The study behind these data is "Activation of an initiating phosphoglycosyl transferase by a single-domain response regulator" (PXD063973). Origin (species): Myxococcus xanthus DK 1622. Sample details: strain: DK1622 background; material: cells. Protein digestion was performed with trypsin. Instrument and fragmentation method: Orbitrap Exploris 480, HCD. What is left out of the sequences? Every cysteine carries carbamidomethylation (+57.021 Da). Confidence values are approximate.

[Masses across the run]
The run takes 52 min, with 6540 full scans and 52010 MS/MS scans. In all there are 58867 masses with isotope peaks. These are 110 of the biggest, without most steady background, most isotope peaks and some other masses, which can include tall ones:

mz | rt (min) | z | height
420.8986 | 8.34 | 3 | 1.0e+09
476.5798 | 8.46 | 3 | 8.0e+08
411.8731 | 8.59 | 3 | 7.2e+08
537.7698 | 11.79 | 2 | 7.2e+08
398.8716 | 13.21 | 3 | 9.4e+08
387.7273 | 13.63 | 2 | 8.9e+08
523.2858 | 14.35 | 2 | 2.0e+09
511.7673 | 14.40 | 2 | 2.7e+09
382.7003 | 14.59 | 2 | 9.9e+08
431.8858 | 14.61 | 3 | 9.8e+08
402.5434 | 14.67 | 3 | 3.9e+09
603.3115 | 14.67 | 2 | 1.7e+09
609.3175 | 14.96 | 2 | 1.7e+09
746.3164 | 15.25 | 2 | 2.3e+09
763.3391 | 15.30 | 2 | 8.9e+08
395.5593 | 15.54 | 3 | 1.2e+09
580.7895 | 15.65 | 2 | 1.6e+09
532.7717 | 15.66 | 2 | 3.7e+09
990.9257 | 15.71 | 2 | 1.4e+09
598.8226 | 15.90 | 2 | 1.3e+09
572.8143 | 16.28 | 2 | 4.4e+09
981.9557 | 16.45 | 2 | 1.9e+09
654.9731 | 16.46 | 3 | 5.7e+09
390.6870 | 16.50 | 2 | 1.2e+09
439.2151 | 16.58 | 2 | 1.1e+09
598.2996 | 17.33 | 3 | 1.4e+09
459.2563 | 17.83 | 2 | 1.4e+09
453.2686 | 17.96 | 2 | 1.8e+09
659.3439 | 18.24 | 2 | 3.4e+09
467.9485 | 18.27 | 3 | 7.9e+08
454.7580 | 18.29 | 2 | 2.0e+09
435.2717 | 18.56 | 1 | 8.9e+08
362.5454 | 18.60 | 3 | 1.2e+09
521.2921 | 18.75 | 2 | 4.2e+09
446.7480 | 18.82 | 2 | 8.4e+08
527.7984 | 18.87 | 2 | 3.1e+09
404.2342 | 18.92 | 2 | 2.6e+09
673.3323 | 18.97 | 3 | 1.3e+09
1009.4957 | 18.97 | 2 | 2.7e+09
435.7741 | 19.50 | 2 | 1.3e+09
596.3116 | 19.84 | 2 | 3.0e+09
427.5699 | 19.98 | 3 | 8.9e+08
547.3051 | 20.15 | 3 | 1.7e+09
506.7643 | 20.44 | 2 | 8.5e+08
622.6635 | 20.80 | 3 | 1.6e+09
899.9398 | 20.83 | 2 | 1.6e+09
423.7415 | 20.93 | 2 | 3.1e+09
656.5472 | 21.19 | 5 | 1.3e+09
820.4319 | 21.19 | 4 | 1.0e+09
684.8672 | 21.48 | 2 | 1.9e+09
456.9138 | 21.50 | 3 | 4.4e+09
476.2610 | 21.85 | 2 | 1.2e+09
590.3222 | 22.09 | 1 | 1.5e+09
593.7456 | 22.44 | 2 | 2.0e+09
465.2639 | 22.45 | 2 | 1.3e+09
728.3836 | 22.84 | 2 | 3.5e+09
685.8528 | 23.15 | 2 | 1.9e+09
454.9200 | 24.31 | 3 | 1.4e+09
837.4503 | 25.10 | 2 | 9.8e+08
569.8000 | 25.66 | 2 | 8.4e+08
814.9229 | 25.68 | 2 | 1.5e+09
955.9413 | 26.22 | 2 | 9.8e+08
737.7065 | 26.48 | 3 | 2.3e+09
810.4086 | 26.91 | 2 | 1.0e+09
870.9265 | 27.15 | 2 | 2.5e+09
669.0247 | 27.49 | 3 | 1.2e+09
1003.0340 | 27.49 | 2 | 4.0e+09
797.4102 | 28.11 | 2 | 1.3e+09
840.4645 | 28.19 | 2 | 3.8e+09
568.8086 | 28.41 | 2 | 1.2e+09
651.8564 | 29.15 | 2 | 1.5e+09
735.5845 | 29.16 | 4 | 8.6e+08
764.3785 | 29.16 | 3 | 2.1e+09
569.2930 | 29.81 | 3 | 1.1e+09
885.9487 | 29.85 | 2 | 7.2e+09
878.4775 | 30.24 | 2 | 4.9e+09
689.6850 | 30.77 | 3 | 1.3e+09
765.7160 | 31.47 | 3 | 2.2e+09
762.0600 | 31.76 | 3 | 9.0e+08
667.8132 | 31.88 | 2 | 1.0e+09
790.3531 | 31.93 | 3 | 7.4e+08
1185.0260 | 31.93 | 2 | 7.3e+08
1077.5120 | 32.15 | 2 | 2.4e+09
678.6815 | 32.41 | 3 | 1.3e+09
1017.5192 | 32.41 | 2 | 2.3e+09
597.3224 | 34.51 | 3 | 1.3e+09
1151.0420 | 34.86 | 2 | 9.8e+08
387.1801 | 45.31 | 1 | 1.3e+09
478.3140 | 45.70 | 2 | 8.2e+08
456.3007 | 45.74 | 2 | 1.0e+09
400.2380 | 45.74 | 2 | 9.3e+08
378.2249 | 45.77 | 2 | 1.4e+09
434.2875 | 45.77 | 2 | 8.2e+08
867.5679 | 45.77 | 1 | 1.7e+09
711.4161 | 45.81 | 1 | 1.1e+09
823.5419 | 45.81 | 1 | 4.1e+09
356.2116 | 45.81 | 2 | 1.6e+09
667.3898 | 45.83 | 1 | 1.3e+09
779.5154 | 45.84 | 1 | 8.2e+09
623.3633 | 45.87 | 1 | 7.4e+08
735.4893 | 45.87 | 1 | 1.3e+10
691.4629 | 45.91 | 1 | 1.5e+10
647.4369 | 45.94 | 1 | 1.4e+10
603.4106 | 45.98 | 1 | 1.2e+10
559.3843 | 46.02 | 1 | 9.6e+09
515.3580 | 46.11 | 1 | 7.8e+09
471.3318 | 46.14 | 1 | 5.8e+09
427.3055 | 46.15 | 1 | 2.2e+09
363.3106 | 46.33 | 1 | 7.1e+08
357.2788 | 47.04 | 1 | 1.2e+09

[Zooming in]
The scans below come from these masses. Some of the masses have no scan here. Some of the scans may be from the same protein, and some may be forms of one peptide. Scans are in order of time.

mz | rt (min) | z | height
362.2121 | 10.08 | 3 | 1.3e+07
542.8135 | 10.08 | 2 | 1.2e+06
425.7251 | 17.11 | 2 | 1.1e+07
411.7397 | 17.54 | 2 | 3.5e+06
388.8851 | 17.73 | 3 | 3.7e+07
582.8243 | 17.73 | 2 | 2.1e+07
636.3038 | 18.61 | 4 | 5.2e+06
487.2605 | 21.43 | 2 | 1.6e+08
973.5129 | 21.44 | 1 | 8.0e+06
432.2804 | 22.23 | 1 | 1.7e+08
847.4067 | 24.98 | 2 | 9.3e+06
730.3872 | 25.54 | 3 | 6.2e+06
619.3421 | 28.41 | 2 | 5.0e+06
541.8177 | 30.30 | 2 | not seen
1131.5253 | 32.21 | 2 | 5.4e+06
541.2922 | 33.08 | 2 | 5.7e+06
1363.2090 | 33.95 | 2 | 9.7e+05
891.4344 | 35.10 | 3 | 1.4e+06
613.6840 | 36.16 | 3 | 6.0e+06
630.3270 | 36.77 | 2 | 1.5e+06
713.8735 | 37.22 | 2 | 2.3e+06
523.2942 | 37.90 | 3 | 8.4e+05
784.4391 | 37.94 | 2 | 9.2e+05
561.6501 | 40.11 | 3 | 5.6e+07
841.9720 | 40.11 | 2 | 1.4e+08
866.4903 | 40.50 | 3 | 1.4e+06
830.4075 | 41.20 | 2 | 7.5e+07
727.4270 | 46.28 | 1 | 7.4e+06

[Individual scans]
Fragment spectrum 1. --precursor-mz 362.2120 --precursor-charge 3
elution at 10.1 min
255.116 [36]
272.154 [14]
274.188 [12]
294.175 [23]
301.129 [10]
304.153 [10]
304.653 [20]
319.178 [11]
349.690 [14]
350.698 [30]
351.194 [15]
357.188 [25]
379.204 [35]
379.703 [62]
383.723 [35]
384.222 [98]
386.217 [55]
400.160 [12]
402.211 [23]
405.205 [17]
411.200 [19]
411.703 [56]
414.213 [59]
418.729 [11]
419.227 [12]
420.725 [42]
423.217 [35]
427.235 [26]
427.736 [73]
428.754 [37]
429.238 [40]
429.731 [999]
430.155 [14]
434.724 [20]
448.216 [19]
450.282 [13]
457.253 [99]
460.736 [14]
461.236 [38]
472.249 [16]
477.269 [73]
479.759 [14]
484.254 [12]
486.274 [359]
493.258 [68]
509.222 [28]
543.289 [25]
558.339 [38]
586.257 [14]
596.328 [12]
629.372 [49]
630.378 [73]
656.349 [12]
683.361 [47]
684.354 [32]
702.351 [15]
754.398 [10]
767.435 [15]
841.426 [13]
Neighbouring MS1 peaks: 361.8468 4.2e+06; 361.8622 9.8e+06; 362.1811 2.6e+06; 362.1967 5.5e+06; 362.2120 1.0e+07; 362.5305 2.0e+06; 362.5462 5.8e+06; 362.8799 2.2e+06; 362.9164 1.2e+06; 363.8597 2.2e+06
Fragment assignments:
| m/z | ion |
|---|---|
| 457.25 | y5 |
| 350.70 | y7^2 +SR |
| 386.22 | y8^2 +A |
| 429.73 | y9^2 +S |
| 486.27 | y10^2 +L |
| 596.33 | y6-17 |
| 683.36 | y7-17 |
| 754.40 | y8-17 |
| 841.43 | y9-17 |
| 420.73 | y9-18^2 |
| 477.27 | y10-18^2 |
| 402.21 | internal SASR |
Matches:
* ILSASRPGGAR, probability 0.99

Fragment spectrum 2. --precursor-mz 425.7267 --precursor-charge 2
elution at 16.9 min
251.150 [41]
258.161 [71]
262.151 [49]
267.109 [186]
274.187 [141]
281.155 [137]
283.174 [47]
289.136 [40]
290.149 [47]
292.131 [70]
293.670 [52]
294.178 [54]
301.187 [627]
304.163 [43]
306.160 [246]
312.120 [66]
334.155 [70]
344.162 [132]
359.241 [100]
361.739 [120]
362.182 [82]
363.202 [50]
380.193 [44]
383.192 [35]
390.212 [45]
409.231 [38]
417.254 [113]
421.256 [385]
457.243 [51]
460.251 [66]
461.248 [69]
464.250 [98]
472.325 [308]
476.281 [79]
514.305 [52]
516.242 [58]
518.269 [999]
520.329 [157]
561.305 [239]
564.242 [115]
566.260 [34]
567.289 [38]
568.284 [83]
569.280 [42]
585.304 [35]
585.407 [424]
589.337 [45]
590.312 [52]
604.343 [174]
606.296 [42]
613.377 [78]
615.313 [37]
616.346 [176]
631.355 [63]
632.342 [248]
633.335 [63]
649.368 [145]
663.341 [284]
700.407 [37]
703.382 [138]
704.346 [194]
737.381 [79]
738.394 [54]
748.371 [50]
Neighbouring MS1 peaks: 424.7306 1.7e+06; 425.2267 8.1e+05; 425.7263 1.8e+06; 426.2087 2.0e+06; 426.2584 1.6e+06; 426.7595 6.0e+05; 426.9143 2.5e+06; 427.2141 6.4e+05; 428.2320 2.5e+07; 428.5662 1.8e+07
Fragment assignments:
| m/z | ion |
|---|---|
| 301.19 | y3 +PGK |
| 464.25 | y4 +Y |
| 561.31 | y5 +P |
| 281.16 | y5^2 |
| 632.34 | y6 +A |
| 703.38 | y7 +A |
| 290.15 | b3 +FAA |
| 704.35 | b7 |
| 283.17 | y3-18 |
| 615.31 | y6-17 |
Matches:
* FAAPYPGK, probability 0.99

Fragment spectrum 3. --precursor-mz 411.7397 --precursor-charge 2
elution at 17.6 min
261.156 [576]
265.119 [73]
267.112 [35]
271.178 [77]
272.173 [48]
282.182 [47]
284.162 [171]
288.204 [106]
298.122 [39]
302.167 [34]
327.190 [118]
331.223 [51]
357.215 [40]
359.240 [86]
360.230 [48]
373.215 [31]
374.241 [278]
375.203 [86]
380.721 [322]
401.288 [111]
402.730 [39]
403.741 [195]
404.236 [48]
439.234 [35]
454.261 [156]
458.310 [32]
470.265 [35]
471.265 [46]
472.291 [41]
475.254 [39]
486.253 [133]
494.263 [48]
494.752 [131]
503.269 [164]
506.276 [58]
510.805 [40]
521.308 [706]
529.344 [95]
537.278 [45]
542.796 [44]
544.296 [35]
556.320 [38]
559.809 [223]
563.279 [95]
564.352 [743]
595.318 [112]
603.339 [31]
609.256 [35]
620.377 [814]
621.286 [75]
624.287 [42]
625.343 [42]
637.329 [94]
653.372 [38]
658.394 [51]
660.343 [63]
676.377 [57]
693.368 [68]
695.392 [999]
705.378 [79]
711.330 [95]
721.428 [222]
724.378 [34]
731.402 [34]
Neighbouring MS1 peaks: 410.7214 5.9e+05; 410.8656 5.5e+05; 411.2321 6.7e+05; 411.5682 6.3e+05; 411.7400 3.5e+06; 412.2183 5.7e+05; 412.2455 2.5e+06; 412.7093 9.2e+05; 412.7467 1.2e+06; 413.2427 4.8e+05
Fragment assignments:
| m/z | ion |
|---|---|
| 261.16 | y2 +NK |
| 374.24 | y3 +L |
| 521.31 | y4 +F |
| 620.38 | y5 +V |
| 721.43 | y6 +T |
| 302.17 | b3 +TTV |
| 676.38 | b6 +FLN |
| 357.22 | y3-17 |
| 284.16 | b3-18 |
| 402.73 | p-18^2 |
| 360.23 | internal VFL |
| 375.20 | internal FLN |
Matches:
* TTVFLNK, probability 0.99

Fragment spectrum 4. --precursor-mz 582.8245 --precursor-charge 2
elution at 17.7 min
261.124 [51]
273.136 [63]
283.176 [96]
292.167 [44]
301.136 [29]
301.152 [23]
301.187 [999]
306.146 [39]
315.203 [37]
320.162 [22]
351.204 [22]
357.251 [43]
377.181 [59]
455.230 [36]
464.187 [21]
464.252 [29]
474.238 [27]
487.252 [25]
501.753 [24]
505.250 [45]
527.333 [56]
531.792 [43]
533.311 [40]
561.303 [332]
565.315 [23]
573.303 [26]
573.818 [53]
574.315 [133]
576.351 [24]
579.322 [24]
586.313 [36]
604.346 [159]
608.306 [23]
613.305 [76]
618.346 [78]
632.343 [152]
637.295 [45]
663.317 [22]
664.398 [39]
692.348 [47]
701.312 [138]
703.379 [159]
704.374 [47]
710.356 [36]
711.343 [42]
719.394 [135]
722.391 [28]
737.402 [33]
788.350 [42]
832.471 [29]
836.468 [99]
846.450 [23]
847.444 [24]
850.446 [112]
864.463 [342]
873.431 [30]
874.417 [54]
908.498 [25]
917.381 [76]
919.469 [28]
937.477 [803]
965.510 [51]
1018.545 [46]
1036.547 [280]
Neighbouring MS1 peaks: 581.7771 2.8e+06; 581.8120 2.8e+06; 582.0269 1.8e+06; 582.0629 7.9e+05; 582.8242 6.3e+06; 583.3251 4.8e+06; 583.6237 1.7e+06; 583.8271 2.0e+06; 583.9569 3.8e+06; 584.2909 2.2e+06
Relative to scan 2, this peptide measures about 314.20 Da heavier. Recurring here: that scan's y3, y4, y5, y6 and y7. Moved by the same mass: scan 2's b3 to 604.35 (b6 here), b7 to 1018.55 (b10 here).
Fragment assignments:
| m/z | ion |
|---|---|
| 301.19 | y3 +PGK |
| 464.25 | y4 +Y |
| 561.30 | y5 +P |
| 632.34 | y6 +A |
| 703.38 | y7 +A |
| 850.45 | y8 +F |
| 937.48 | y9 +S |
| 1036.55 | y10 +V |
| 315.20 | b3 +KVS |
| 533.31 | b5 +FA |
| 604.35 | b6 +A |
| 351.20 | b7^2 +P |
| 864.46 | b8 +Y |
| 1018.55 | b10 +PG |
| 283.18 | y3-18 |
| 919.47 | y9-18 |
| 846.45 | b8-18 |
| 847.44 | b8-17 |
| 576.35 | a6 |
| 836.47 | a8 |
| 573.82 | p-18^2 |
| 574.32 | p-17^2 |
| 261.12 | internal PY |
| 306.15 | internal SFA |
| 377.18 | internal SFAA |
Matches:
* KVSFAAPYPGK, probability 0.99

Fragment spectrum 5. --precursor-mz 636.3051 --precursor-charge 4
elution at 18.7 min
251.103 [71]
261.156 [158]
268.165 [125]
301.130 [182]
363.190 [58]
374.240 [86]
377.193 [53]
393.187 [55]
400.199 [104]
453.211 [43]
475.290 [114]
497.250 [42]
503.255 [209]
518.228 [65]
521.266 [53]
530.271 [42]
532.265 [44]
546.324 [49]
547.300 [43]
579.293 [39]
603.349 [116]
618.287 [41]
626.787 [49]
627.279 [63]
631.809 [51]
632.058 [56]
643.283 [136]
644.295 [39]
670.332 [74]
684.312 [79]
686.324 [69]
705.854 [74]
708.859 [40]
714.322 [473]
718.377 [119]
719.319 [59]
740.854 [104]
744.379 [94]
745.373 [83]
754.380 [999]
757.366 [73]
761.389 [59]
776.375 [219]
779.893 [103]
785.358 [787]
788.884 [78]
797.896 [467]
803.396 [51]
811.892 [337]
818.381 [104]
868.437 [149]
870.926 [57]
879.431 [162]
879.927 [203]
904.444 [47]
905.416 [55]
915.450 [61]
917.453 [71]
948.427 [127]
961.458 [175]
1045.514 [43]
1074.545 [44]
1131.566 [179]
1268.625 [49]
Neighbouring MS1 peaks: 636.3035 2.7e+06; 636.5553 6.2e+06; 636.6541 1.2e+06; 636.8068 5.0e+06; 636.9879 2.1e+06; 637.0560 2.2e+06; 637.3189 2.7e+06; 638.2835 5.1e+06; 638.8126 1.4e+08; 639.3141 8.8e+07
Fragment assignments:
| m/z | ion |
|---|---|
| 261.16 | y3 +GGK |
| 374.24 | y4 +L |
| 475.29 | y5 +T |
| 546.32 | y6 +A |
| 603.35 | y7 +G |
| 718.38 | y8 +D |
| 904.44 | y10 +GE |
| 961.46 | y11 +G |
| 1074.55 | y12 +L |
| 1131.57 | y13 +G |
| 1268.63 | y14 +H |
| 670.33 | y15^2 +A |
| 705.85 | y16^2 +A |
| 754.38 | y17^2 +P |
| 503.26 | y17^3 |
| 797.90 | y18^2 +S |
| 532.27 | y18^3 |
| 879.43 | y19^2 +Y |
| 301.13 | b2 +YH |
| 400.20 | b3 +V |
| 643.28 | b6 +EGG |
| 714.32 | b7 +A |
| 785.36 | b8 +A |
| 393.19 | b8^2 |
| 948.43 | b9 +Y |
| 518.23 | b10^2 +S |
| 745.37 | y17-18^2 |
| 788.88 | y18-18^2 |
| 870.93 | y19-17^2 |
| 686.32 | a7 |
| 757.37 | a8 |
| 631.81 | p-18^4 |
| 632.06 | p-17^4 |
| 251.10 | internal YS |
| 377.19 | internal PAAH |
| 547.30 | internal PAAHGL |
| 879.93 | y19^2+i |
Matches:
* YHVEGGAAYSPAAHGLGGEDGATLGGK, probability 0.99

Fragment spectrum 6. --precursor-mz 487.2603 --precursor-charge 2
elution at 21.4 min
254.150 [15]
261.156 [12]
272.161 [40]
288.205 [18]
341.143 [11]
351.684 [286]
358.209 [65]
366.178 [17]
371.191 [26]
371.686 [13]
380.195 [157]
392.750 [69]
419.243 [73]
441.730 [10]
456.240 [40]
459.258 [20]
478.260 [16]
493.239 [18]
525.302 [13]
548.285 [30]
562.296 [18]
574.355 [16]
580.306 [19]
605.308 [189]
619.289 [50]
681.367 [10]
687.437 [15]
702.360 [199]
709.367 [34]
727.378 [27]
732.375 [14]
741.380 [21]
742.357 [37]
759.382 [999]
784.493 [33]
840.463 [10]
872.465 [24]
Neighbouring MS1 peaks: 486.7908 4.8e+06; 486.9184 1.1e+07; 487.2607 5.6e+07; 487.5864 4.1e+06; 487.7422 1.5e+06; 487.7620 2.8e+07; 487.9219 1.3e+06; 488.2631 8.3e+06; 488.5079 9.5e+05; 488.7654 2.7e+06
Fragment assignments:
| m/z | ion |
|---|---|
| 288.21 | y2 +LR |
| 419.24 | y3 +M |
| 548.29 | y4 +E |
| 605.31 | y5 +G |
| 702.36 | y6 +P |
| 351.68 | y6^2 |
| 759.38 | y7 +G |
| 380.20 | y7^2 |
| 872.47 | y8 +L |
| 272.16 | b3 +TLG |
| 742.36 | y7-17 |
| 371.19 | y7-18^2 |
| 254.15 | b3-18 |
| 478.26 | p-18^2 |
Matches:
* TLGPGEMLR, probability 0.99
Apparently also in the isolation window: VEHLTFICTPNK (3+, m/z 486.92): y2 261.16, y3 358.21, b3 366.18, y4 459.26, b5 580.31, y5 619.29, b6 727.38, y6 732.38, b7 840.46

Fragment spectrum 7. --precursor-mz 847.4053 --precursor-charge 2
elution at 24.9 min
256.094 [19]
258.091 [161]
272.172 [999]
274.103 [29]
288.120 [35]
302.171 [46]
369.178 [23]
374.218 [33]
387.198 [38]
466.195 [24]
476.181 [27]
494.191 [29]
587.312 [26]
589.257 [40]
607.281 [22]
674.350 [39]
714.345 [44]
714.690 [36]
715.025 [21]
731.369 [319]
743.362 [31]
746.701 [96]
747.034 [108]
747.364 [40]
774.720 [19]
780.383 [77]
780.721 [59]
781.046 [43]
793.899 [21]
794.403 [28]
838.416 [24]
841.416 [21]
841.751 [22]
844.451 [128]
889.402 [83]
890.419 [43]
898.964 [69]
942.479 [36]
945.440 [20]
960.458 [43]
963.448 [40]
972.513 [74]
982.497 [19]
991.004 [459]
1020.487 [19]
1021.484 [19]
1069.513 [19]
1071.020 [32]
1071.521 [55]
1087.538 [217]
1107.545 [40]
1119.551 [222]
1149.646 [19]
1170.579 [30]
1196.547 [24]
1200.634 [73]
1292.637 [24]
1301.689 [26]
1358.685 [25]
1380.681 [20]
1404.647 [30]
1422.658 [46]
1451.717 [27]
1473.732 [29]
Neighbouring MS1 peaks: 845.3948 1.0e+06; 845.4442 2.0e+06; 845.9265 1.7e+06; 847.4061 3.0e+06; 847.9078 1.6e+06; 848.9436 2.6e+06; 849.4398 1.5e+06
Fragment assignments:
| m/z | ion |
|---|---|
| 272.17 | y2 +PR |
| 387.20 | y3 +D |
| 587.31 | y5 +SI |
| 674.35 | y6 +S |
| 731.37 | y7 +G |
| 844.45 | y8 +I |
| 972.51 | y9 +Q |
| 1087.54 | y10 +D |
| 1200.63 | y11 +I |
| 1301.69 | y12 +T |
| 1358.69 | y13 +G |
| 1473.73 | y14 +N(deam) |
| 494.19 | b5 |
| 607.28 | b6 +I |
| 963.45 | b9 +DQI |
| 1422.66 | b14 |
| 714.35 | y7-17 |
| 1069.51 | y10-18 |
| 476.18 | b5-18 |
| 589.26 | b6-18 |
| 945.44 | b9-18 |
| 1404.65 | b14-18 |
| 466.20 | a5 |
| 838.42 | p-18^2 |
| 256.09 | internal N(deam)GT-18 |
| 274.10 | internal N(deam)GT |
Matches:
* GYN(deam)GTIDQIGSSIDPR, probability 0.98

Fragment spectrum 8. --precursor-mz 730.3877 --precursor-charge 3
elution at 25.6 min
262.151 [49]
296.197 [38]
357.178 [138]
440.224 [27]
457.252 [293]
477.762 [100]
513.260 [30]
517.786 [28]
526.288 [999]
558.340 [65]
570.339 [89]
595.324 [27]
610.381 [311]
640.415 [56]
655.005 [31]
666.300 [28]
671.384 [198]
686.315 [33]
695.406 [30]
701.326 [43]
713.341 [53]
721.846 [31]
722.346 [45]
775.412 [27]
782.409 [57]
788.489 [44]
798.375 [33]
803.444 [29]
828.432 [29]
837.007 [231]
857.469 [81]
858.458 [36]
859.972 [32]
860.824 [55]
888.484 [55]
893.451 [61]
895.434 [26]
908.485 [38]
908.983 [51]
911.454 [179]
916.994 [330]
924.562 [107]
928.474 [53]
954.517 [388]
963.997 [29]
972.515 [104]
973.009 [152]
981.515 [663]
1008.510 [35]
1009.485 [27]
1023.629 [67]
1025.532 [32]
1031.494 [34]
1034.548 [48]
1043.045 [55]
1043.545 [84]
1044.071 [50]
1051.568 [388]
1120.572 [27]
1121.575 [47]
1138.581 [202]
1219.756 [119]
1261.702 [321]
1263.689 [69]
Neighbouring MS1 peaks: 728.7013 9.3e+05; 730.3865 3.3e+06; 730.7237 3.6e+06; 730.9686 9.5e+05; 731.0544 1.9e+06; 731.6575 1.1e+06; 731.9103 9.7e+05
Fragment assignments:
| m/z | ion |
|---|---|
| 457.25 | y4 |
| 570.34 | y5 +L |
| 671.38 | y6 +T |
| 857.47 | y7 +W |
| 954.52 | y8 +P |
| 477.76 | y8^2 |
| 1051.57 | y9 +P |
| 526.29 | y9^2 |
| 1261.70 | y11 +PL |
| 695.41 | y12^2 +K |
| 859.97 | y15^2 +NTN |
| 888.48 | y16^2 +G |
| 916.99 | y17^2 +G |
| 981.52 | y18^2 +E |
| 357.18 | b3 +NIE |
| 686.32 | b7 |
| 513.26 | b10^2 +NKP |
| 1138.58 | b11 +L |
| 440.22 | y4-17 |
| 1034.55 | y9-17 |
| 908.49 | y17-17^2 |
| 972.52 | y18-18^2 |
| 973.01 | y18-17^2 |
| 1120.57 | b11-18 |
| 595.32 | internal PPWTL |
| 908.98 | y17-17^2+i |
Matches:
* NIEGGNTNKPLPPWTLPANR, probability 0.99

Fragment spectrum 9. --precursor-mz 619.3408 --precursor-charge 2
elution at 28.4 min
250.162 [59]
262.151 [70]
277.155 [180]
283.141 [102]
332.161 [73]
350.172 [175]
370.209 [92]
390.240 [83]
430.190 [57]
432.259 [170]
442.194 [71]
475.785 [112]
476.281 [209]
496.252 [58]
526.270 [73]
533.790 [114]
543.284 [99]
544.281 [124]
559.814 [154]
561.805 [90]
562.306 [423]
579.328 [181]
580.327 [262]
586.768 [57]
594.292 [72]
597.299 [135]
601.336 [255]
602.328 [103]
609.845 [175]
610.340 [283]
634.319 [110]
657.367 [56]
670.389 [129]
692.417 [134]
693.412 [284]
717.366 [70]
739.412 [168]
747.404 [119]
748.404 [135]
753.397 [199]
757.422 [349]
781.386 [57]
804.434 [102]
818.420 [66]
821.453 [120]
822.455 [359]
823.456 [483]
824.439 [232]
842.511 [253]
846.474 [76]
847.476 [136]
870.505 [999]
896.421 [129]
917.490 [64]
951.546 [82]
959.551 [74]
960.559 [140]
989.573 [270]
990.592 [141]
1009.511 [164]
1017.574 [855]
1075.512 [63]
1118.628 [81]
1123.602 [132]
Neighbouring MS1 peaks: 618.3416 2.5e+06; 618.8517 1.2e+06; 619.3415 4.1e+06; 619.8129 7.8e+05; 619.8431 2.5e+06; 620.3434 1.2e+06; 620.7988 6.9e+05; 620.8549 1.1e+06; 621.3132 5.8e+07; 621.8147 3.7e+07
Fragment assignments:
| m/z | ion |
|---|---|
| 670.39 | b6 |
| 757.42 | b7 +S |
| 870.51 | b8 +L |
| 1017.57 | b9 +F |
| 1118.63 | b10 +T |
| 559.81 | b10^2 |
| 350.17 | y3-18 |
| 739.41 | b7-18 |
| 370.21 | b7-18^2 |
| 842.51 | a8 |
| 989.57 | a9 |
| 610.34 | p-18^2 |
Matches:
* RLLTGESLFTT, probability 0.98

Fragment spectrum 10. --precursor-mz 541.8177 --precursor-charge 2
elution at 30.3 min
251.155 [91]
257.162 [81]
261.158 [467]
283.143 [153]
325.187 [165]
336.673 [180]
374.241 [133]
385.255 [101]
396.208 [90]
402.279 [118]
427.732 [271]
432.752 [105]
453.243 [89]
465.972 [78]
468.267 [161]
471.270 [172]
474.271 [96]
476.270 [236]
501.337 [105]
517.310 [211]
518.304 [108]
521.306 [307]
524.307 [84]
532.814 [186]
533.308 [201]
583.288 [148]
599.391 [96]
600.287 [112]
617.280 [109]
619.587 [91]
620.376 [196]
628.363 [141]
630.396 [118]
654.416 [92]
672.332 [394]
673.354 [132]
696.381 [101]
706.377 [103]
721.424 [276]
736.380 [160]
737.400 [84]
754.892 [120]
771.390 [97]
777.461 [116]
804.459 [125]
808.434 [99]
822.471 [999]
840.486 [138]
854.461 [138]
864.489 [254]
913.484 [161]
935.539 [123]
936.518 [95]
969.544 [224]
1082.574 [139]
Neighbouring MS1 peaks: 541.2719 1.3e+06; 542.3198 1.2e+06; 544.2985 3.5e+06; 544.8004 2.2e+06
Against scan 3, this peptide measures about 260.16 Da heavier. Shared peaks include that scan's y3, y4, y5 and y6. Moved by the same mass: that scan's b6 to 936.52 (b8 here).
Fragment assignments:
| m/z | ion |
|---|---|
| 374.24 | y3 +LNK |
| 521.31 | y4 +F |
| 620.38 | y5 +V |
| 721.42 | y6 +T |
| 969.54 | y8 +FT |
| 261.16 | b2 +LF |
| 822.47 | b7 |
| 936.52 | b8 +N |
| 476.27 | y8-18^2 |
| 804.46 | b7-18 |
| 532.81 | p-18^2 |
| 533.31 | p-17^2 |
| 474.27 | internal VFLN |
Matches:
* LFTTVFLNK, probability 0.99

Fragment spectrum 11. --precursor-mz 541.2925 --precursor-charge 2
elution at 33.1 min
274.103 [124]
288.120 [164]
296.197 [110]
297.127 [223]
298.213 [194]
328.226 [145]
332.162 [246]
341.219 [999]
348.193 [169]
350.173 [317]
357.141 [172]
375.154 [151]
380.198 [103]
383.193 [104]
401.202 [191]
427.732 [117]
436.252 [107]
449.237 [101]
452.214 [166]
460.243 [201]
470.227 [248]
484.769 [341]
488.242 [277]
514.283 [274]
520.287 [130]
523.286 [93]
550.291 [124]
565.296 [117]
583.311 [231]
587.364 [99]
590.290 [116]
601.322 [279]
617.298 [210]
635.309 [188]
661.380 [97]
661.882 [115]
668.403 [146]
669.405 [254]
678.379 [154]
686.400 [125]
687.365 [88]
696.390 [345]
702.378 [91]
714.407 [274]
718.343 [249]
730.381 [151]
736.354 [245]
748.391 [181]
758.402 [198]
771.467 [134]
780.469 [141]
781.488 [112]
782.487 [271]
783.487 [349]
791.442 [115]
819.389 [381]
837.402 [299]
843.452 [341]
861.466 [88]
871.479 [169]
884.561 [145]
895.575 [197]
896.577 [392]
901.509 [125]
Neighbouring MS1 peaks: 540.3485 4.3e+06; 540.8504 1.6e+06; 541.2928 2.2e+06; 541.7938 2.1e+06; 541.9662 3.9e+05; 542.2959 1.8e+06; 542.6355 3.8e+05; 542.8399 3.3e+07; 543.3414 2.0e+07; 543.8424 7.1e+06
Relative to scan 9, this peptide measures about 156.10 Da lighter. Moved by the same mass: scan 9's b6 to 514.28 (b5 here), b7 to 601.32 (b6 here), b8 to 714.41 (b7 here), b9 to 861.47 (b8 here).
Fragment assignments:
| m/z | ion |
|---|---|
| 328.23 | b3 +LLT |
| 514.28 | b5 +GE |
| 601.32 | b6 +S |
| 714.41 | b7 +L |
| 861.47 | b8 +F |
| 350.17 | y3-18 |
| 550.29 | y5-18 |
| 736.35 | y7-18 |
| 837.40 | y8-18 |
| 583.31 | b6-18 |
| 696.39 | b7-18 |
| 843.45 | b8-18 |
| 274.10 | internal GES |
| 288.12 | internal TGE |
| 348.19 | internal SLF |
| 375.15 | internal TGES |
| 401.20 | internal LTGE |
Matches:
* LLTGESLFTT, probability 0.98

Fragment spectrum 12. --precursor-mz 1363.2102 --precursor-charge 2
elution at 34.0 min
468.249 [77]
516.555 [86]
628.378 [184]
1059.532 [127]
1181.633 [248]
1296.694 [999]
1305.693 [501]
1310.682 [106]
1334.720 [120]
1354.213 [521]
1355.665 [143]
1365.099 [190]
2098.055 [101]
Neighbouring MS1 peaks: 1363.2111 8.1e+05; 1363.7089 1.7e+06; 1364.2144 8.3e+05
Fragment assignments:
| m/z | ion |
|---|---|
| 1059.53 | y12 |
| 2098.06 | y23 |
| 628.38 | b6 |
| 1181.63 | b12 |
| 1310.68 | b13 +E |
| 1296.69 | b28^2 |
| 1354.21 | p-18^2 |
Matches:
* ILSASRPGGARDEGSVLGGVGLGSLLGDD, probability 0.60
* other, probability 0.40

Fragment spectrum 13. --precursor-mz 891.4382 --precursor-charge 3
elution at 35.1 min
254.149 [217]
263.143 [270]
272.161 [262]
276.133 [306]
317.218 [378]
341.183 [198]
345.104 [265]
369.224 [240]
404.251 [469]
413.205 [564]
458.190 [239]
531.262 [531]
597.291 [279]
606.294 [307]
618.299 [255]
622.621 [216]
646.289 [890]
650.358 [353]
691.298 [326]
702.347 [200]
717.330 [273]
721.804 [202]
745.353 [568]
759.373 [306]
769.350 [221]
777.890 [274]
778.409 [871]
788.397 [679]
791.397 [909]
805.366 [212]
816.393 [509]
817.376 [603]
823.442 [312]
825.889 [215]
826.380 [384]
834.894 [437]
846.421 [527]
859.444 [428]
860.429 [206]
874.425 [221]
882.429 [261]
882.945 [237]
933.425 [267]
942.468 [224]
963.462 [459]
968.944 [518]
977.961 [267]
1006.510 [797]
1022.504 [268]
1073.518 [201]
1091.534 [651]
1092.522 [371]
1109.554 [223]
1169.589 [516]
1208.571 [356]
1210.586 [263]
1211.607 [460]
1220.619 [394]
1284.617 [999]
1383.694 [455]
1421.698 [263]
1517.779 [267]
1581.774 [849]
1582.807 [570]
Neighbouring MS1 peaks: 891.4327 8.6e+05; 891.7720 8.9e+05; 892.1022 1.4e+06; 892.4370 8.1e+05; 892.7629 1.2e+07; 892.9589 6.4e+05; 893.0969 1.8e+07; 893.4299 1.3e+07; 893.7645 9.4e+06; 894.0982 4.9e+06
Fragment assignments:
| m/z | ion |
|---|---|
| 317.22 | y3 +GIK |
| 404.25 | y4 +S |
| 650.36 | y6 +M(ox)V |
| 778.41 | y7 +Q |
| 1006.51 | y9 +DI |
| 1169.59 | y10 +Y |
| 1284.62 | y11 +D |
| 1383.69 | y12 +V |
| 1581.77 | y14 +PT |
| 791.40 | y14^2 |
| 646.29 | b6 |
| 745.35 | b7 +V |
| 816.39 | b8 +A |
| 963.46 | b9 +F |
| 1091.53 | b10 +Q |
| 1517.78 | y14-64 |
| 846.42 | y15-18^2 |
| 1220.62 | y22-18^2 |
| 1073.52 | b10-18 |
| 276.13 | internal FQ |
| 413.21 | internal PTVD |
| 691.30 | internal PTVDYD |
Matches:
* VDTGCIVAFQPTVDYDIQM(ox)VSGIK, probability 0.99
Apparently also in the isolation window: GTPTHDAEEVSDLIDAYAGSLGGQGGR (3+, m/z 891.75): y6 531.26, y9 788.40, y10 859.44, y11 1022.50, y13 1208.57

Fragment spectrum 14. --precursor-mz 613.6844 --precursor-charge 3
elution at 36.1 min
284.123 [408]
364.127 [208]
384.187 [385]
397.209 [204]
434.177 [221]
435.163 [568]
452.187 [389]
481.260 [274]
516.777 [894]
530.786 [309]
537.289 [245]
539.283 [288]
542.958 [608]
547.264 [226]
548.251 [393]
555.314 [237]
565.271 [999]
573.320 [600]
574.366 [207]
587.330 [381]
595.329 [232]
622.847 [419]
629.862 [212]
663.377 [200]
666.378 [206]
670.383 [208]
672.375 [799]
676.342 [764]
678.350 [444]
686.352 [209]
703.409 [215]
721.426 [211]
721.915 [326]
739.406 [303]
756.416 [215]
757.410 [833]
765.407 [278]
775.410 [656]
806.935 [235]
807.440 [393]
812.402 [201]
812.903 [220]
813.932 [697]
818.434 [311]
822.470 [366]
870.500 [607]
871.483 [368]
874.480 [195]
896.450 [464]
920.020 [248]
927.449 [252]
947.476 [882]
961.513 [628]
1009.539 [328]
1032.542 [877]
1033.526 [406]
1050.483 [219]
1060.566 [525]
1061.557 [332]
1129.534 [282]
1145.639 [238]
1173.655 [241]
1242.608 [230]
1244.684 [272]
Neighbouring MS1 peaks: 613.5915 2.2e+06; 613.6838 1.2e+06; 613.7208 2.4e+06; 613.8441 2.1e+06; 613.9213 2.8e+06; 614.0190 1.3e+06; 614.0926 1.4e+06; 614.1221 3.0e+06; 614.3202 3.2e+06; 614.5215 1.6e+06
Compared with scan 9, this peptide measures about 601.36 Da heavier. Shared peaks include scan 9's b6, b7 and b8.
Fragment assignments:
| m/z | ion |
|---|---|
| 721.43 | y6 |
| 822.47 | y7 +T |
| 670.38 | b6 |
| 757.41 | b7 +S |
| 870.50 | b8 +L |
| 703.41 | y6-18 |
| 739.41 | b7-18 |
| 920.02 | p^2 |
Matches:
* RLLTGESLFTTVFLNK, probability 0.90
Apparently also in the isolation window: QHDALLGAEDPKLSEMALLASVVHTYQK (5+, m/z 613.72): b4 452.19, y4 539.28, b5 565.27, y5 676.34, b6 678.35, y6 775.41, y9 1032.54, b10 1050.48

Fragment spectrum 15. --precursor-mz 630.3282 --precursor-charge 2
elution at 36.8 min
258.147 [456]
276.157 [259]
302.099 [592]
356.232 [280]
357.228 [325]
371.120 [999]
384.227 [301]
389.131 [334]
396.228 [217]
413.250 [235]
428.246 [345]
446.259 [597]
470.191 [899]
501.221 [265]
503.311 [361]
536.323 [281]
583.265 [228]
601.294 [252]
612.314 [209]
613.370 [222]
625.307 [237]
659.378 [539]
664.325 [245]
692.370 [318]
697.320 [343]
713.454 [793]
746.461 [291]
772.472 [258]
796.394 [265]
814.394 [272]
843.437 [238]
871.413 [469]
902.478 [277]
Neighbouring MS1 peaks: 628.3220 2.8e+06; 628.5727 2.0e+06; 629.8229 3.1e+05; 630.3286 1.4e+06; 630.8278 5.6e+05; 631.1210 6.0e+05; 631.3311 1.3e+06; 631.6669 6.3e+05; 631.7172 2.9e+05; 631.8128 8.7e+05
Fragment assignments:
| m/z | ion |
|---|---|
| 276.16 | y3 +GSL |
| 446.26 | y5 +GL |
| 659.38 | y8 +GGV |
| 302.10 | b3 +DEG |
| 389.13 | b4 +S |
| 601.29 | b6 +VL |
| 814.39 | b9 +GGV |
| 871.41 | b10 +G |
| 258.15 | y3-18 |
| 428.25 | y5-18 |
| 371.12 | b4-18 |
| 470.19 | b5-18 |
| 583.27 | b6-18 |
| 697.32 | b8-18 |
| 796.39 | b9-18 |
Matches:
* DEGSVLGGVGLGSL, probability 0.90

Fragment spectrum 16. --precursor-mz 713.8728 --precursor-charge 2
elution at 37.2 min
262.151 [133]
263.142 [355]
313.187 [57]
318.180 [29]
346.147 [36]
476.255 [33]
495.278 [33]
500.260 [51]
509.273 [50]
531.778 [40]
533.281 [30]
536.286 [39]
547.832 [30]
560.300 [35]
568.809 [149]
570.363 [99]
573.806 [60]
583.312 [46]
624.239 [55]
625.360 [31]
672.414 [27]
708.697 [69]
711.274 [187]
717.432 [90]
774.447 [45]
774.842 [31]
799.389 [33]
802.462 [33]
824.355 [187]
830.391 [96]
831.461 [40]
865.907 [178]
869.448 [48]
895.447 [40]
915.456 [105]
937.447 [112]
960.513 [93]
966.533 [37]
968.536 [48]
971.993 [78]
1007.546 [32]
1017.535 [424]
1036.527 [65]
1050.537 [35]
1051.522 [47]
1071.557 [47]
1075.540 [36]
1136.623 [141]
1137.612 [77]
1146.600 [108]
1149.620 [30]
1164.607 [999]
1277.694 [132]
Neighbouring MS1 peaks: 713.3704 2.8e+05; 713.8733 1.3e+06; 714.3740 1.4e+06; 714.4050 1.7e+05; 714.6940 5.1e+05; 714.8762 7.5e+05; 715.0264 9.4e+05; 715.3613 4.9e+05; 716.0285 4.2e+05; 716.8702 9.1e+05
Fragment assignments:
| m/z | ion |
|---|---|
| 263.14 | y2 +IM |
| 570.36 | b6 |
| 717.43 | b7 +F |
| 774.45 | b8 +G |
| 831.46 | b9 +G |
| 960.51 | b10 +E |
| 1017.54 | b11 +G |
| 509.27 | b11^2 |
| 1164.61 | b12 +F |
| 1277.69 | b13 +I |
| 500.26 | b11-18^2 |
| 1146.60 | b12-18 |
| 573.81 | b12-18^2 |
| 318.18 | internal GLF |
Matches:
* KLGTGLFGGEGFIM, probability 0.99

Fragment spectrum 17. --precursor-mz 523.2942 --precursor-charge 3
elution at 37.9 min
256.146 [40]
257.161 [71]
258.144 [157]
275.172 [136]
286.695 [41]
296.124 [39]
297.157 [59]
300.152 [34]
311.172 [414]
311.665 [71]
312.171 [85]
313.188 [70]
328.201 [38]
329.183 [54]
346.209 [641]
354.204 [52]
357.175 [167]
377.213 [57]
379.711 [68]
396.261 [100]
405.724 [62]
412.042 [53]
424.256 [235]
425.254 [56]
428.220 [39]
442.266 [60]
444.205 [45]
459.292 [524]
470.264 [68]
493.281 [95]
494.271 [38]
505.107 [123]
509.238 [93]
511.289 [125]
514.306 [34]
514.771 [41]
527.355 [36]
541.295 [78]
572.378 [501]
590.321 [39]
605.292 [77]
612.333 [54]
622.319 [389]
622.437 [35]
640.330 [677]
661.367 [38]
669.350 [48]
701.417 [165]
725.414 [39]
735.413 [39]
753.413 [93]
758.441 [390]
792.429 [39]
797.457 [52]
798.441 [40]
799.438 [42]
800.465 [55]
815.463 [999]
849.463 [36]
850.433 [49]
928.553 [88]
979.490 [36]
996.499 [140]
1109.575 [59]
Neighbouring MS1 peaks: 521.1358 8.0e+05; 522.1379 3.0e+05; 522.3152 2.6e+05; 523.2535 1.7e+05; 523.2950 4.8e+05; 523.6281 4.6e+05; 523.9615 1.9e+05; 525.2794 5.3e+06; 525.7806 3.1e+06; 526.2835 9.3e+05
Fragment assignments:
| m/z | ion |
|---|---|
| 275.17 | y2 +QK |
| 346.21 | y3 +A |
| 459.29 | y4 +I |
| 572.38 | y5 +L |
| 286.70 | y5^2 |
| 701.42 | y6 +E |
| 758.44 | y7 +G |
| 815.46 | y8 +G |
| 928.55 | y9 +L |
| 311.17 | b3 +PVN |
| 424.26 | b4 +L |
| 511.29 | b5 +S |
| 640.33 | b6 +E |
| 753.41 | b7 +L |
| 996.50 | b10 +GGE |
| 1109.58 | b11 +L |
| 257.16 | y2-18 |
| 258.14 | y2-17 |
| 328.20 | y3-18 |
| 329.18 | y3-17 |
| 442.27 | y4-17 |
| 797.46 | y8-18 |
| 798.44 | y8-17 |
| 493.28 | b5-18 |
| 622.32 | b6-18 |
| 792.43 | b8-18 |
| 850.43 | b9-17 |
| 396.26 | a4 |
| 612.33 | a6 |
| 725.41 | a7 |
| 313.19 | internal IAQ |
| 357.18 | internal ELGG |
Matches:
* PVNLSELGGELIAQK, probability 0.99

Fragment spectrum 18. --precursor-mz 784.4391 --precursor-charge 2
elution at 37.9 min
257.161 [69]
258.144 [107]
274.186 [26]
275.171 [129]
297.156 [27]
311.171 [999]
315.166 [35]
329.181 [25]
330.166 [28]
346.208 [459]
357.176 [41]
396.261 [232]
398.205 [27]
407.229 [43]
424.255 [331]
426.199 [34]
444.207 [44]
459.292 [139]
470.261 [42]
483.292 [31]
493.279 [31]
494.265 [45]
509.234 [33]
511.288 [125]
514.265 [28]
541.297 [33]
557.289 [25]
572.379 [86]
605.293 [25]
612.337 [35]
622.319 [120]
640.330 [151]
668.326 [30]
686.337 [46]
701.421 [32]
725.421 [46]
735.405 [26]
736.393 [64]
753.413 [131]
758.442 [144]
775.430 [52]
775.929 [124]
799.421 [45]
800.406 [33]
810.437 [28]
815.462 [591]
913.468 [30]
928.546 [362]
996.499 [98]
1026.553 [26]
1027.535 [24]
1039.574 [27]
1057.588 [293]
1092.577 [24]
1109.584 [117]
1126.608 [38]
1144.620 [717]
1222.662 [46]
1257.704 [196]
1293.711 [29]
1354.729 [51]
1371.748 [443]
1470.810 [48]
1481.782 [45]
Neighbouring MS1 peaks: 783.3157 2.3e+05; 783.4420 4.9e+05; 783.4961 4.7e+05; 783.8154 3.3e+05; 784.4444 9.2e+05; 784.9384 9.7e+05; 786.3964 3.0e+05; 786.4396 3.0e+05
The same neutral mass as scan 17, at another charge and at about the same time. The peaks in common include that scan's y2, y3, y4, y5, y6, y7, y8 and y9.
Fragment assignments:
| m/z | ion |
|---|---|
| 275.17 | y2 +QK |
| 346.21 | y3 +A |
| 459.29 | y4 +I |
| 572.38 | y5 +L |
| 701.42 | y6 +E |
| 758.44 | y7 +G |
| 815.46 | y8 +G |
| 928.55 | y9 +L |
| 1057.59 | y10 +E |
| 1144.62 | y11 +S |
| 1257.70 | y12 +L |
| 1371.75 | y13 +N |
| 1470.81 | y14 +V |
| 311.17 | b3 +PVN |
| 424.26 | b4 +L |
| 511.29 | b5 +S |
| 640.33 | b6 +E |
| 753.41 | b7 +L |
| 810.44 | b8 +G |
| 996.50 | b10 +GE |
| 1109.58 | b11 +L |
| 1222.66 | b12 +I |
| 1293.71 | b13 +A |
| 257.16 | y2-18 |
| 258.14 | y2-17 |
| 329.18 | y3-17 |
| 1039.57 | y10-18 |
| 1126.61 | y11-18 |
| 1354.73 | y13-17 |
| 407.23 | b4-17 |
| 493.28 | b5-18 |
| 494.27 | b5-17 |
| 622.32 | b6-18 |
| 735.41 | b7-18 |
| 736.39 | b7-17 |
| 396.26 | a4 |
| 483.29 | a5 |
| 612.34 | a6 |
| 725.42 | a7 |
| 775.43 | p-18^2 |
| 775.93 | p-17^2 |
| 297.16 | internal NLS-18 |
| 315.17 | internal NLS |
| 330.17 | internal LSE |
| 357.18 | internal ELGG |
| 444.21 | internal NLSE |
Matches:
* PVNLSELGGELIAQK, probability 0.99

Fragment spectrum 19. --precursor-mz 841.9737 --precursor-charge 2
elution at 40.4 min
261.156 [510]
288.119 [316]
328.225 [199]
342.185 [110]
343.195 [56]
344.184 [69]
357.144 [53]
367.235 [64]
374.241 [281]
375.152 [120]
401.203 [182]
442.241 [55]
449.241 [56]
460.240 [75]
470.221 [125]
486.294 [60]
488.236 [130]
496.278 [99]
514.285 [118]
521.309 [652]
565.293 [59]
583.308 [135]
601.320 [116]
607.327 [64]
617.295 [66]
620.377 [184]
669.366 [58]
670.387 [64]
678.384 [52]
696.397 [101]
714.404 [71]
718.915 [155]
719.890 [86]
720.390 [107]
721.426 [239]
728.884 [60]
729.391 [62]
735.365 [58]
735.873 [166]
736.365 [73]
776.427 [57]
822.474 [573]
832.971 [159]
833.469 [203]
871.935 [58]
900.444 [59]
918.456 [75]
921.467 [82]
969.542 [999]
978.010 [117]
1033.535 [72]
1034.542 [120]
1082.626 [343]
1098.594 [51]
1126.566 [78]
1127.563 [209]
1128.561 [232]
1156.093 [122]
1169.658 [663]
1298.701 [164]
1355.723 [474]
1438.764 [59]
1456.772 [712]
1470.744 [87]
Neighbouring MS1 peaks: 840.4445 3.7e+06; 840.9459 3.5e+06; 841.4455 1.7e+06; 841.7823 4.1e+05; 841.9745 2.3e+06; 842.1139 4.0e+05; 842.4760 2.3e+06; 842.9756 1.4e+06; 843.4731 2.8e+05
Relative to scan 14, the neutral mass is about 156.10 Da lighter. The peaks in common include that scan's y6 and y7. Shifted by that mass: that scan's b6 to 514.29 (b5 here), b7 to 601.32 (b6 here), b8 to 714.40 (b7 here).
Fragment assignments:
| m/z | ion |
|---|---|
| 261.16 | y2 +NK |
| 374.24 | y3 +L |
| 521.31 | y4 +F |
| 620.38 | y5 +V |
| 721.43 | y6 +T |
| 822.47 | y7 +T |
| 969.54 | y8 +F |
| 1082.63 | y9 +L |
| 1169.66 | y10 +S |
| 1298.70 | y11 +E |
| 1355.72 | y12 +G |
| 1456.77 | y13 +T |
| 728.88 | y13^2 |
| 328.23 | b3 +LLT |
| 514.29 | b5 +GE |
| 601.32 | b6 +S |
| 714.40 | b7 +L |
| 669.37 | y12-18^2 |
| 1438.76 | y13-18 |
| 719.89 | y13-18^2 |
| 776.43 | y14-18^2 |
| 367.24 | b4-18 |
| 496.28 | b5-18 |
| 583.31 | b6-18 |
| 696.40 | b7-18 |
| 486.29 | a5 |
| 832.97 | p-18^2 |
| 288.12 | internal TGE |
| 375.15 | internal TGES |
| 401.20 | internal LTGE |
| 449.24 | internal SLFT |
| 720.39 | y13-18^2+i |
| 729.39 | y13^2+i |
| 833.47 | p-18^2+i |
Matches:
* LLTGESLFTTVFLNK, probability 0.99

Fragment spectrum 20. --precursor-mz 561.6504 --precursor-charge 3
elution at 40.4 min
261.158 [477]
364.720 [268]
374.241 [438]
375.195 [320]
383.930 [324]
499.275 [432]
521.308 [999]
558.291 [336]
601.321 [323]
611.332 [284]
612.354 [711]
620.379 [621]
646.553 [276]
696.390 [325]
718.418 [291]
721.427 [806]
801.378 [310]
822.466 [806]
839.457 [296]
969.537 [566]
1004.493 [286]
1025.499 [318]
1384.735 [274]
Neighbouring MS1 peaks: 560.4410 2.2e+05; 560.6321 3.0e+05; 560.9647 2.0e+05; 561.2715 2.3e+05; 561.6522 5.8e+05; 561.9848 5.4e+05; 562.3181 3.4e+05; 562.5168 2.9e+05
Same neutral mass as scan 19, in a different charge state and at about the same time. Recurring here: scan 19's b6, y2, y3, y4, y5, y6, y7 and y8.
Fragment assignments:
| m/z | ion |
|---|---|
| 261.16 | y2 +NK |
| 374.24 | y3 +L |
| 521.31 | y4 +F |
| 620.38 | y5 +V |
| 721.43 | y6 +T |
| 822.47 | y7 +T |
| 969.54 | y8 +F |
| 601.32 | b6 |
| 696.39 | b7-18 |
Matches:
* LLTGESLFTTVFLNK, probability 0.99

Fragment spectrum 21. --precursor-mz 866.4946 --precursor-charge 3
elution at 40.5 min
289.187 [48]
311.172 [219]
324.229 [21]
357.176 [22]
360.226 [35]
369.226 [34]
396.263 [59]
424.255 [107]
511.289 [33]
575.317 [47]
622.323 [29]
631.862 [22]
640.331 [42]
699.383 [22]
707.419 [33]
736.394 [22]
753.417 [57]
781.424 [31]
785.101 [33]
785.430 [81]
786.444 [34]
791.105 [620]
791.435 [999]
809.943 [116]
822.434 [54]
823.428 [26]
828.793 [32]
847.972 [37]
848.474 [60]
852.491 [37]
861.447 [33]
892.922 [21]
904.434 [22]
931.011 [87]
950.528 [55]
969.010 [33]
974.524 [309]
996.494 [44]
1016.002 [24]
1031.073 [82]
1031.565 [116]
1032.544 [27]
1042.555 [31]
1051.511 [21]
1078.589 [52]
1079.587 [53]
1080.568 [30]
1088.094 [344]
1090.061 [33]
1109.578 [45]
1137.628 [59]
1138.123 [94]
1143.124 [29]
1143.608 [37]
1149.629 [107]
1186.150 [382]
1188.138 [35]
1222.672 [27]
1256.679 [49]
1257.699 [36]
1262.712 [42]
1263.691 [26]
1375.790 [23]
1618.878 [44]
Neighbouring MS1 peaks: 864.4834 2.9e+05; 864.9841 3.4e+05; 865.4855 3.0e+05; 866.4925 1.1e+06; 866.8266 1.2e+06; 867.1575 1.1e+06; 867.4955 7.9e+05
Fragment assignments:
| m/z | ion |
|---|---|
| 289.19 | y3 +AAK |
| 360.23 | y4 +A |
| 707.42 | y7 +SFL |
| 822.43 | y8 +D |
| 950.53 | y9 +K |
| 1078.59 | y10 +Q |
| 1149.63 | y11 +A |
| 575.32 | y11^2 |
| 1262.71 | y12 +I |
| 631.86 | y12^2 |
| 1375.79 | y13 +L |
| 781.42 | y15^2 +GE |
| 1618.88 | y16 +G |
| 809.94 | y16^2 |
| 931.01 | y18^2 +EL |
| 974.52 | y19^2 +S |
| 1031.07 | y20^2 +L |
| 1088.09 | y21^2 +N |
| 1137.63 | y22^2 +V |
| 1186.15 | y23^2 +P |
| 791.11 | y23^3 |
| 828.79 | y24^3 +I |
| 324.23 | b3 +IIP |
| 1222.67 | b12 |
| 1079.59 | y21-17^2 |
| 311.17 | internal PVN |
| 357.18 | internal ELGG |
| 424.26 | internal IPVN |
| 511.29 | internal PVNLS |
| 640.33 | internal PVNLSE |
| 791.44 | y23^3+i |
| 1031.57 | y20^2+i |
| 1138.12 | y22^2+i |
Matches:
* IIPVNLSELGGELIAQKDSFLAAAK, probability 0.90

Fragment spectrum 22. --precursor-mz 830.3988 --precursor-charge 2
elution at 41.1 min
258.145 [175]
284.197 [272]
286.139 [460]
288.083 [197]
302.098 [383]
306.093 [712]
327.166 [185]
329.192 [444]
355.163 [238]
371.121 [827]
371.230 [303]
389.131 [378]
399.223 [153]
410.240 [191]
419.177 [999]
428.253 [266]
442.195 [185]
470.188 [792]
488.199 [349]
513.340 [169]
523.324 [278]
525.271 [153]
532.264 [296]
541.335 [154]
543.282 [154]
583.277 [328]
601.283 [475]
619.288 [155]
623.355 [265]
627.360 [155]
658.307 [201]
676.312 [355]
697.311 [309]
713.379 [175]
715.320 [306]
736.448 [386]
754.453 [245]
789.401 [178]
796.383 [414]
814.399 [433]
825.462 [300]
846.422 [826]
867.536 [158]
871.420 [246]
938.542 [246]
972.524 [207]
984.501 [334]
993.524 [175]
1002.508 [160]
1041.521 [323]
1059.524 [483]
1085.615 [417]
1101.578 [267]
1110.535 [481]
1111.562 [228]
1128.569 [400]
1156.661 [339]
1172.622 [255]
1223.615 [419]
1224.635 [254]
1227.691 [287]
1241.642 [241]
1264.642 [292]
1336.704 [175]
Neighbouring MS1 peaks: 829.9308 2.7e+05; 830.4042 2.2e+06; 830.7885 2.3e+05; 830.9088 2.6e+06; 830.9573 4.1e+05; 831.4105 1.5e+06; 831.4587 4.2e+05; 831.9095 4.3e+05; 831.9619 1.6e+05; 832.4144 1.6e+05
Against scan 15, the neutral mass is about 400.14 Da heavier. Recurring here: scan 15's b3, b4, b6, b9 and b10. Moved by the same mass: that scan's y3 to 676.31 (y7 here), y8 to 1059.52 (y12 here).
Fragment assignments:
| m/z | ion |
|---|---|
| 306.09 | y3 +GDD |
| 419.18 | y4 +L |
| 532.26 | y5 +L |
| 619.29 | y6 +S |
| 676.31 | y7 +G |
| 789.40 | y8 +L |
| 846.42 | y9 +G |
| 1002.51 | y11 +GV |
| 1059.52 | y12 +G |
| 1172.62 | y13 +L |
| 302.10 | b3 +DEG |
| 389.13 | b4 +S |
| 488.20 | b5 +V |
| 601.28 | b6 +L |
| 658.31 | b7 +G |
| 715.32 | b8 +G |
| 814.40 | b9 +V |
| 871.42 | b10 +G |
| 984.50 | b11 +L |
| 1041.52 | b12 +G |
| 1128.57 | b13 +S |
| 1241.64 | b14 +L |
| 288.08 | y3-18 |
| 371.12 | b4-18 |
| 470.19 | b5-18 |
| 583.28 | b6-18 |
| 697.31 | b8-18 |
| 796.38 | b9-18 |
| 1110.54 | b13-18 |
| 1223.62 | b14-18 |
| 1336.70 | b15-18 |
| 258.15 | internal LGS |
| 284.20 | internal LLG |
| 286.14 | internal LGD |
| 371.23 | internal LGSL |
| 399.22 | internal LLGD |
Matches:
* DEGSVLGGVGLGSLLGDD, probability 0.90

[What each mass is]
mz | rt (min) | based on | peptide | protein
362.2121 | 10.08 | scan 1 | ILSASRPGGAR | TIGR00266 family protein (Q1DF90)
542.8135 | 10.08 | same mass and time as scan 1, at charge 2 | ILSASRPGGAR | TIGR00266 family protein (Q1DF90)
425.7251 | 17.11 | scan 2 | FAAPYPGK | TIGR00266 family protein (Q1DF90)
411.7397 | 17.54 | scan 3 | TTVFLNK | TIGR00266 family protein (Q1DF90)
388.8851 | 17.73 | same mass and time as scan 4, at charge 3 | KVSFAAPYPGK | TIGR00266 family protein (Q1DF90)
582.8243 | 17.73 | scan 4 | KVSFAAPYPGK | TIGR00266 family protein (Q1DF90)
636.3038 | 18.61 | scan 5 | YHVEGGAAYSPAAHGLGGEDGATLGGK | Lipoprotein (Q1CXY3)
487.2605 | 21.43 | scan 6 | TLGPGEMLR | TIGR00266 family protein (Q1DF90)
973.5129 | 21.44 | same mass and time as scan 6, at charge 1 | TLGPGEMLR | TIGR00266 family protein (Q1DF90)
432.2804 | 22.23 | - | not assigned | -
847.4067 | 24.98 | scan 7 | GYN(deam)GTIDQIGSSIDPR | Lipoprotein (Q1CXY3)
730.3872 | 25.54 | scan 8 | NIEGGNTNKPLPPWTLPANR | Lipoprotein (Q1CXY3)
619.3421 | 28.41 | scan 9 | RLLTGESLFTT | TIGR00266 family protein (Q1DF90)
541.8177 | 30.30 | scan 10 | LFTTVFLNK | TIGR00266 family protein (Q1DF90)
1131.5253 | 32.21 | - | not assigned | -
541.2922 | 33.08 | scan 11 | LLTGESLFTT | TIGR00266 family protein (Q1DF90)
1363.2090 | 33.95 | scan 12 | ILSASRPGGARDEGSVLGGVGLGSLLGDD (uncertain) | TIGR00266 family protein (Q1DF90), if the peptide is right
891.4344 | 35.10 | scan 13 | VDTGCIVAFQPTVDYDIQM(ox)VSGIK | TIGR00266 family protein (Q1DF90)
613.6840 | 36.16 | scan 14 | RLLTGESLFTTVFLNK | TIGR00266 family protein (Q1DF90)
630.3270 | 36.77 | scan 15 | DEGSVLGGVGLGSL | TIGR00266 family protein (Q1DF90)
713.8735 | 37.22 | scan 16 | KLGTGLFGGEGFIM | TIGR00266 family protein (Q1DF90)
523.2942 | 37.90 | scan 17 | PVNLSELGGELIAQK | TIGR00266 family protein (Q1DF90)
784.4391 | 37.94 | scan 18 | PVNLSELGGELIAQK | TIGR00266 family protein (Q1DF90)
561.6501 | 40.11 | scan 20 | LLTGESLFTTVFLNK | TIGR00266 family protein (Q1DF90)
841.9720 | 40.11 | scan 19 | LLTGESLFTTVFLNK | TIGR00266 family protein (Q1DF90)
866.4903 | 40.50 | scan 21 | IIPVNLSELGGELIAQKDSFLAAAK | TIGR00266 family protein (Q1DF90)
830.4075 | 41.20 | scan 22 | DEGSVLGGVGLGSLLGDD | TIGR00266 family protein (Q1DF90)
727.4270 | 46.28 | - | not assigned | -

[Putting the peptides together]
- Scans 1, 2, 3, 4, 6, 9, 10, 11, 13, 14, 15, 16, 17, 18, 19, 20, 21 and 22: 16 peptides of TIGR00266 family protein (MXAN_0412, Q1DF90). These scans cover residues 69-84, 91-126, 137-150, 171-203 and 237-265 of its 265 residues. Scan 12 may belong here too.
- Scans 5, 7 and 8: 3 peptides of Lipoprotein (MXAN_6622, Q1CXY3). These scans cover residues 56-91 and 115-141 of its 163 residues.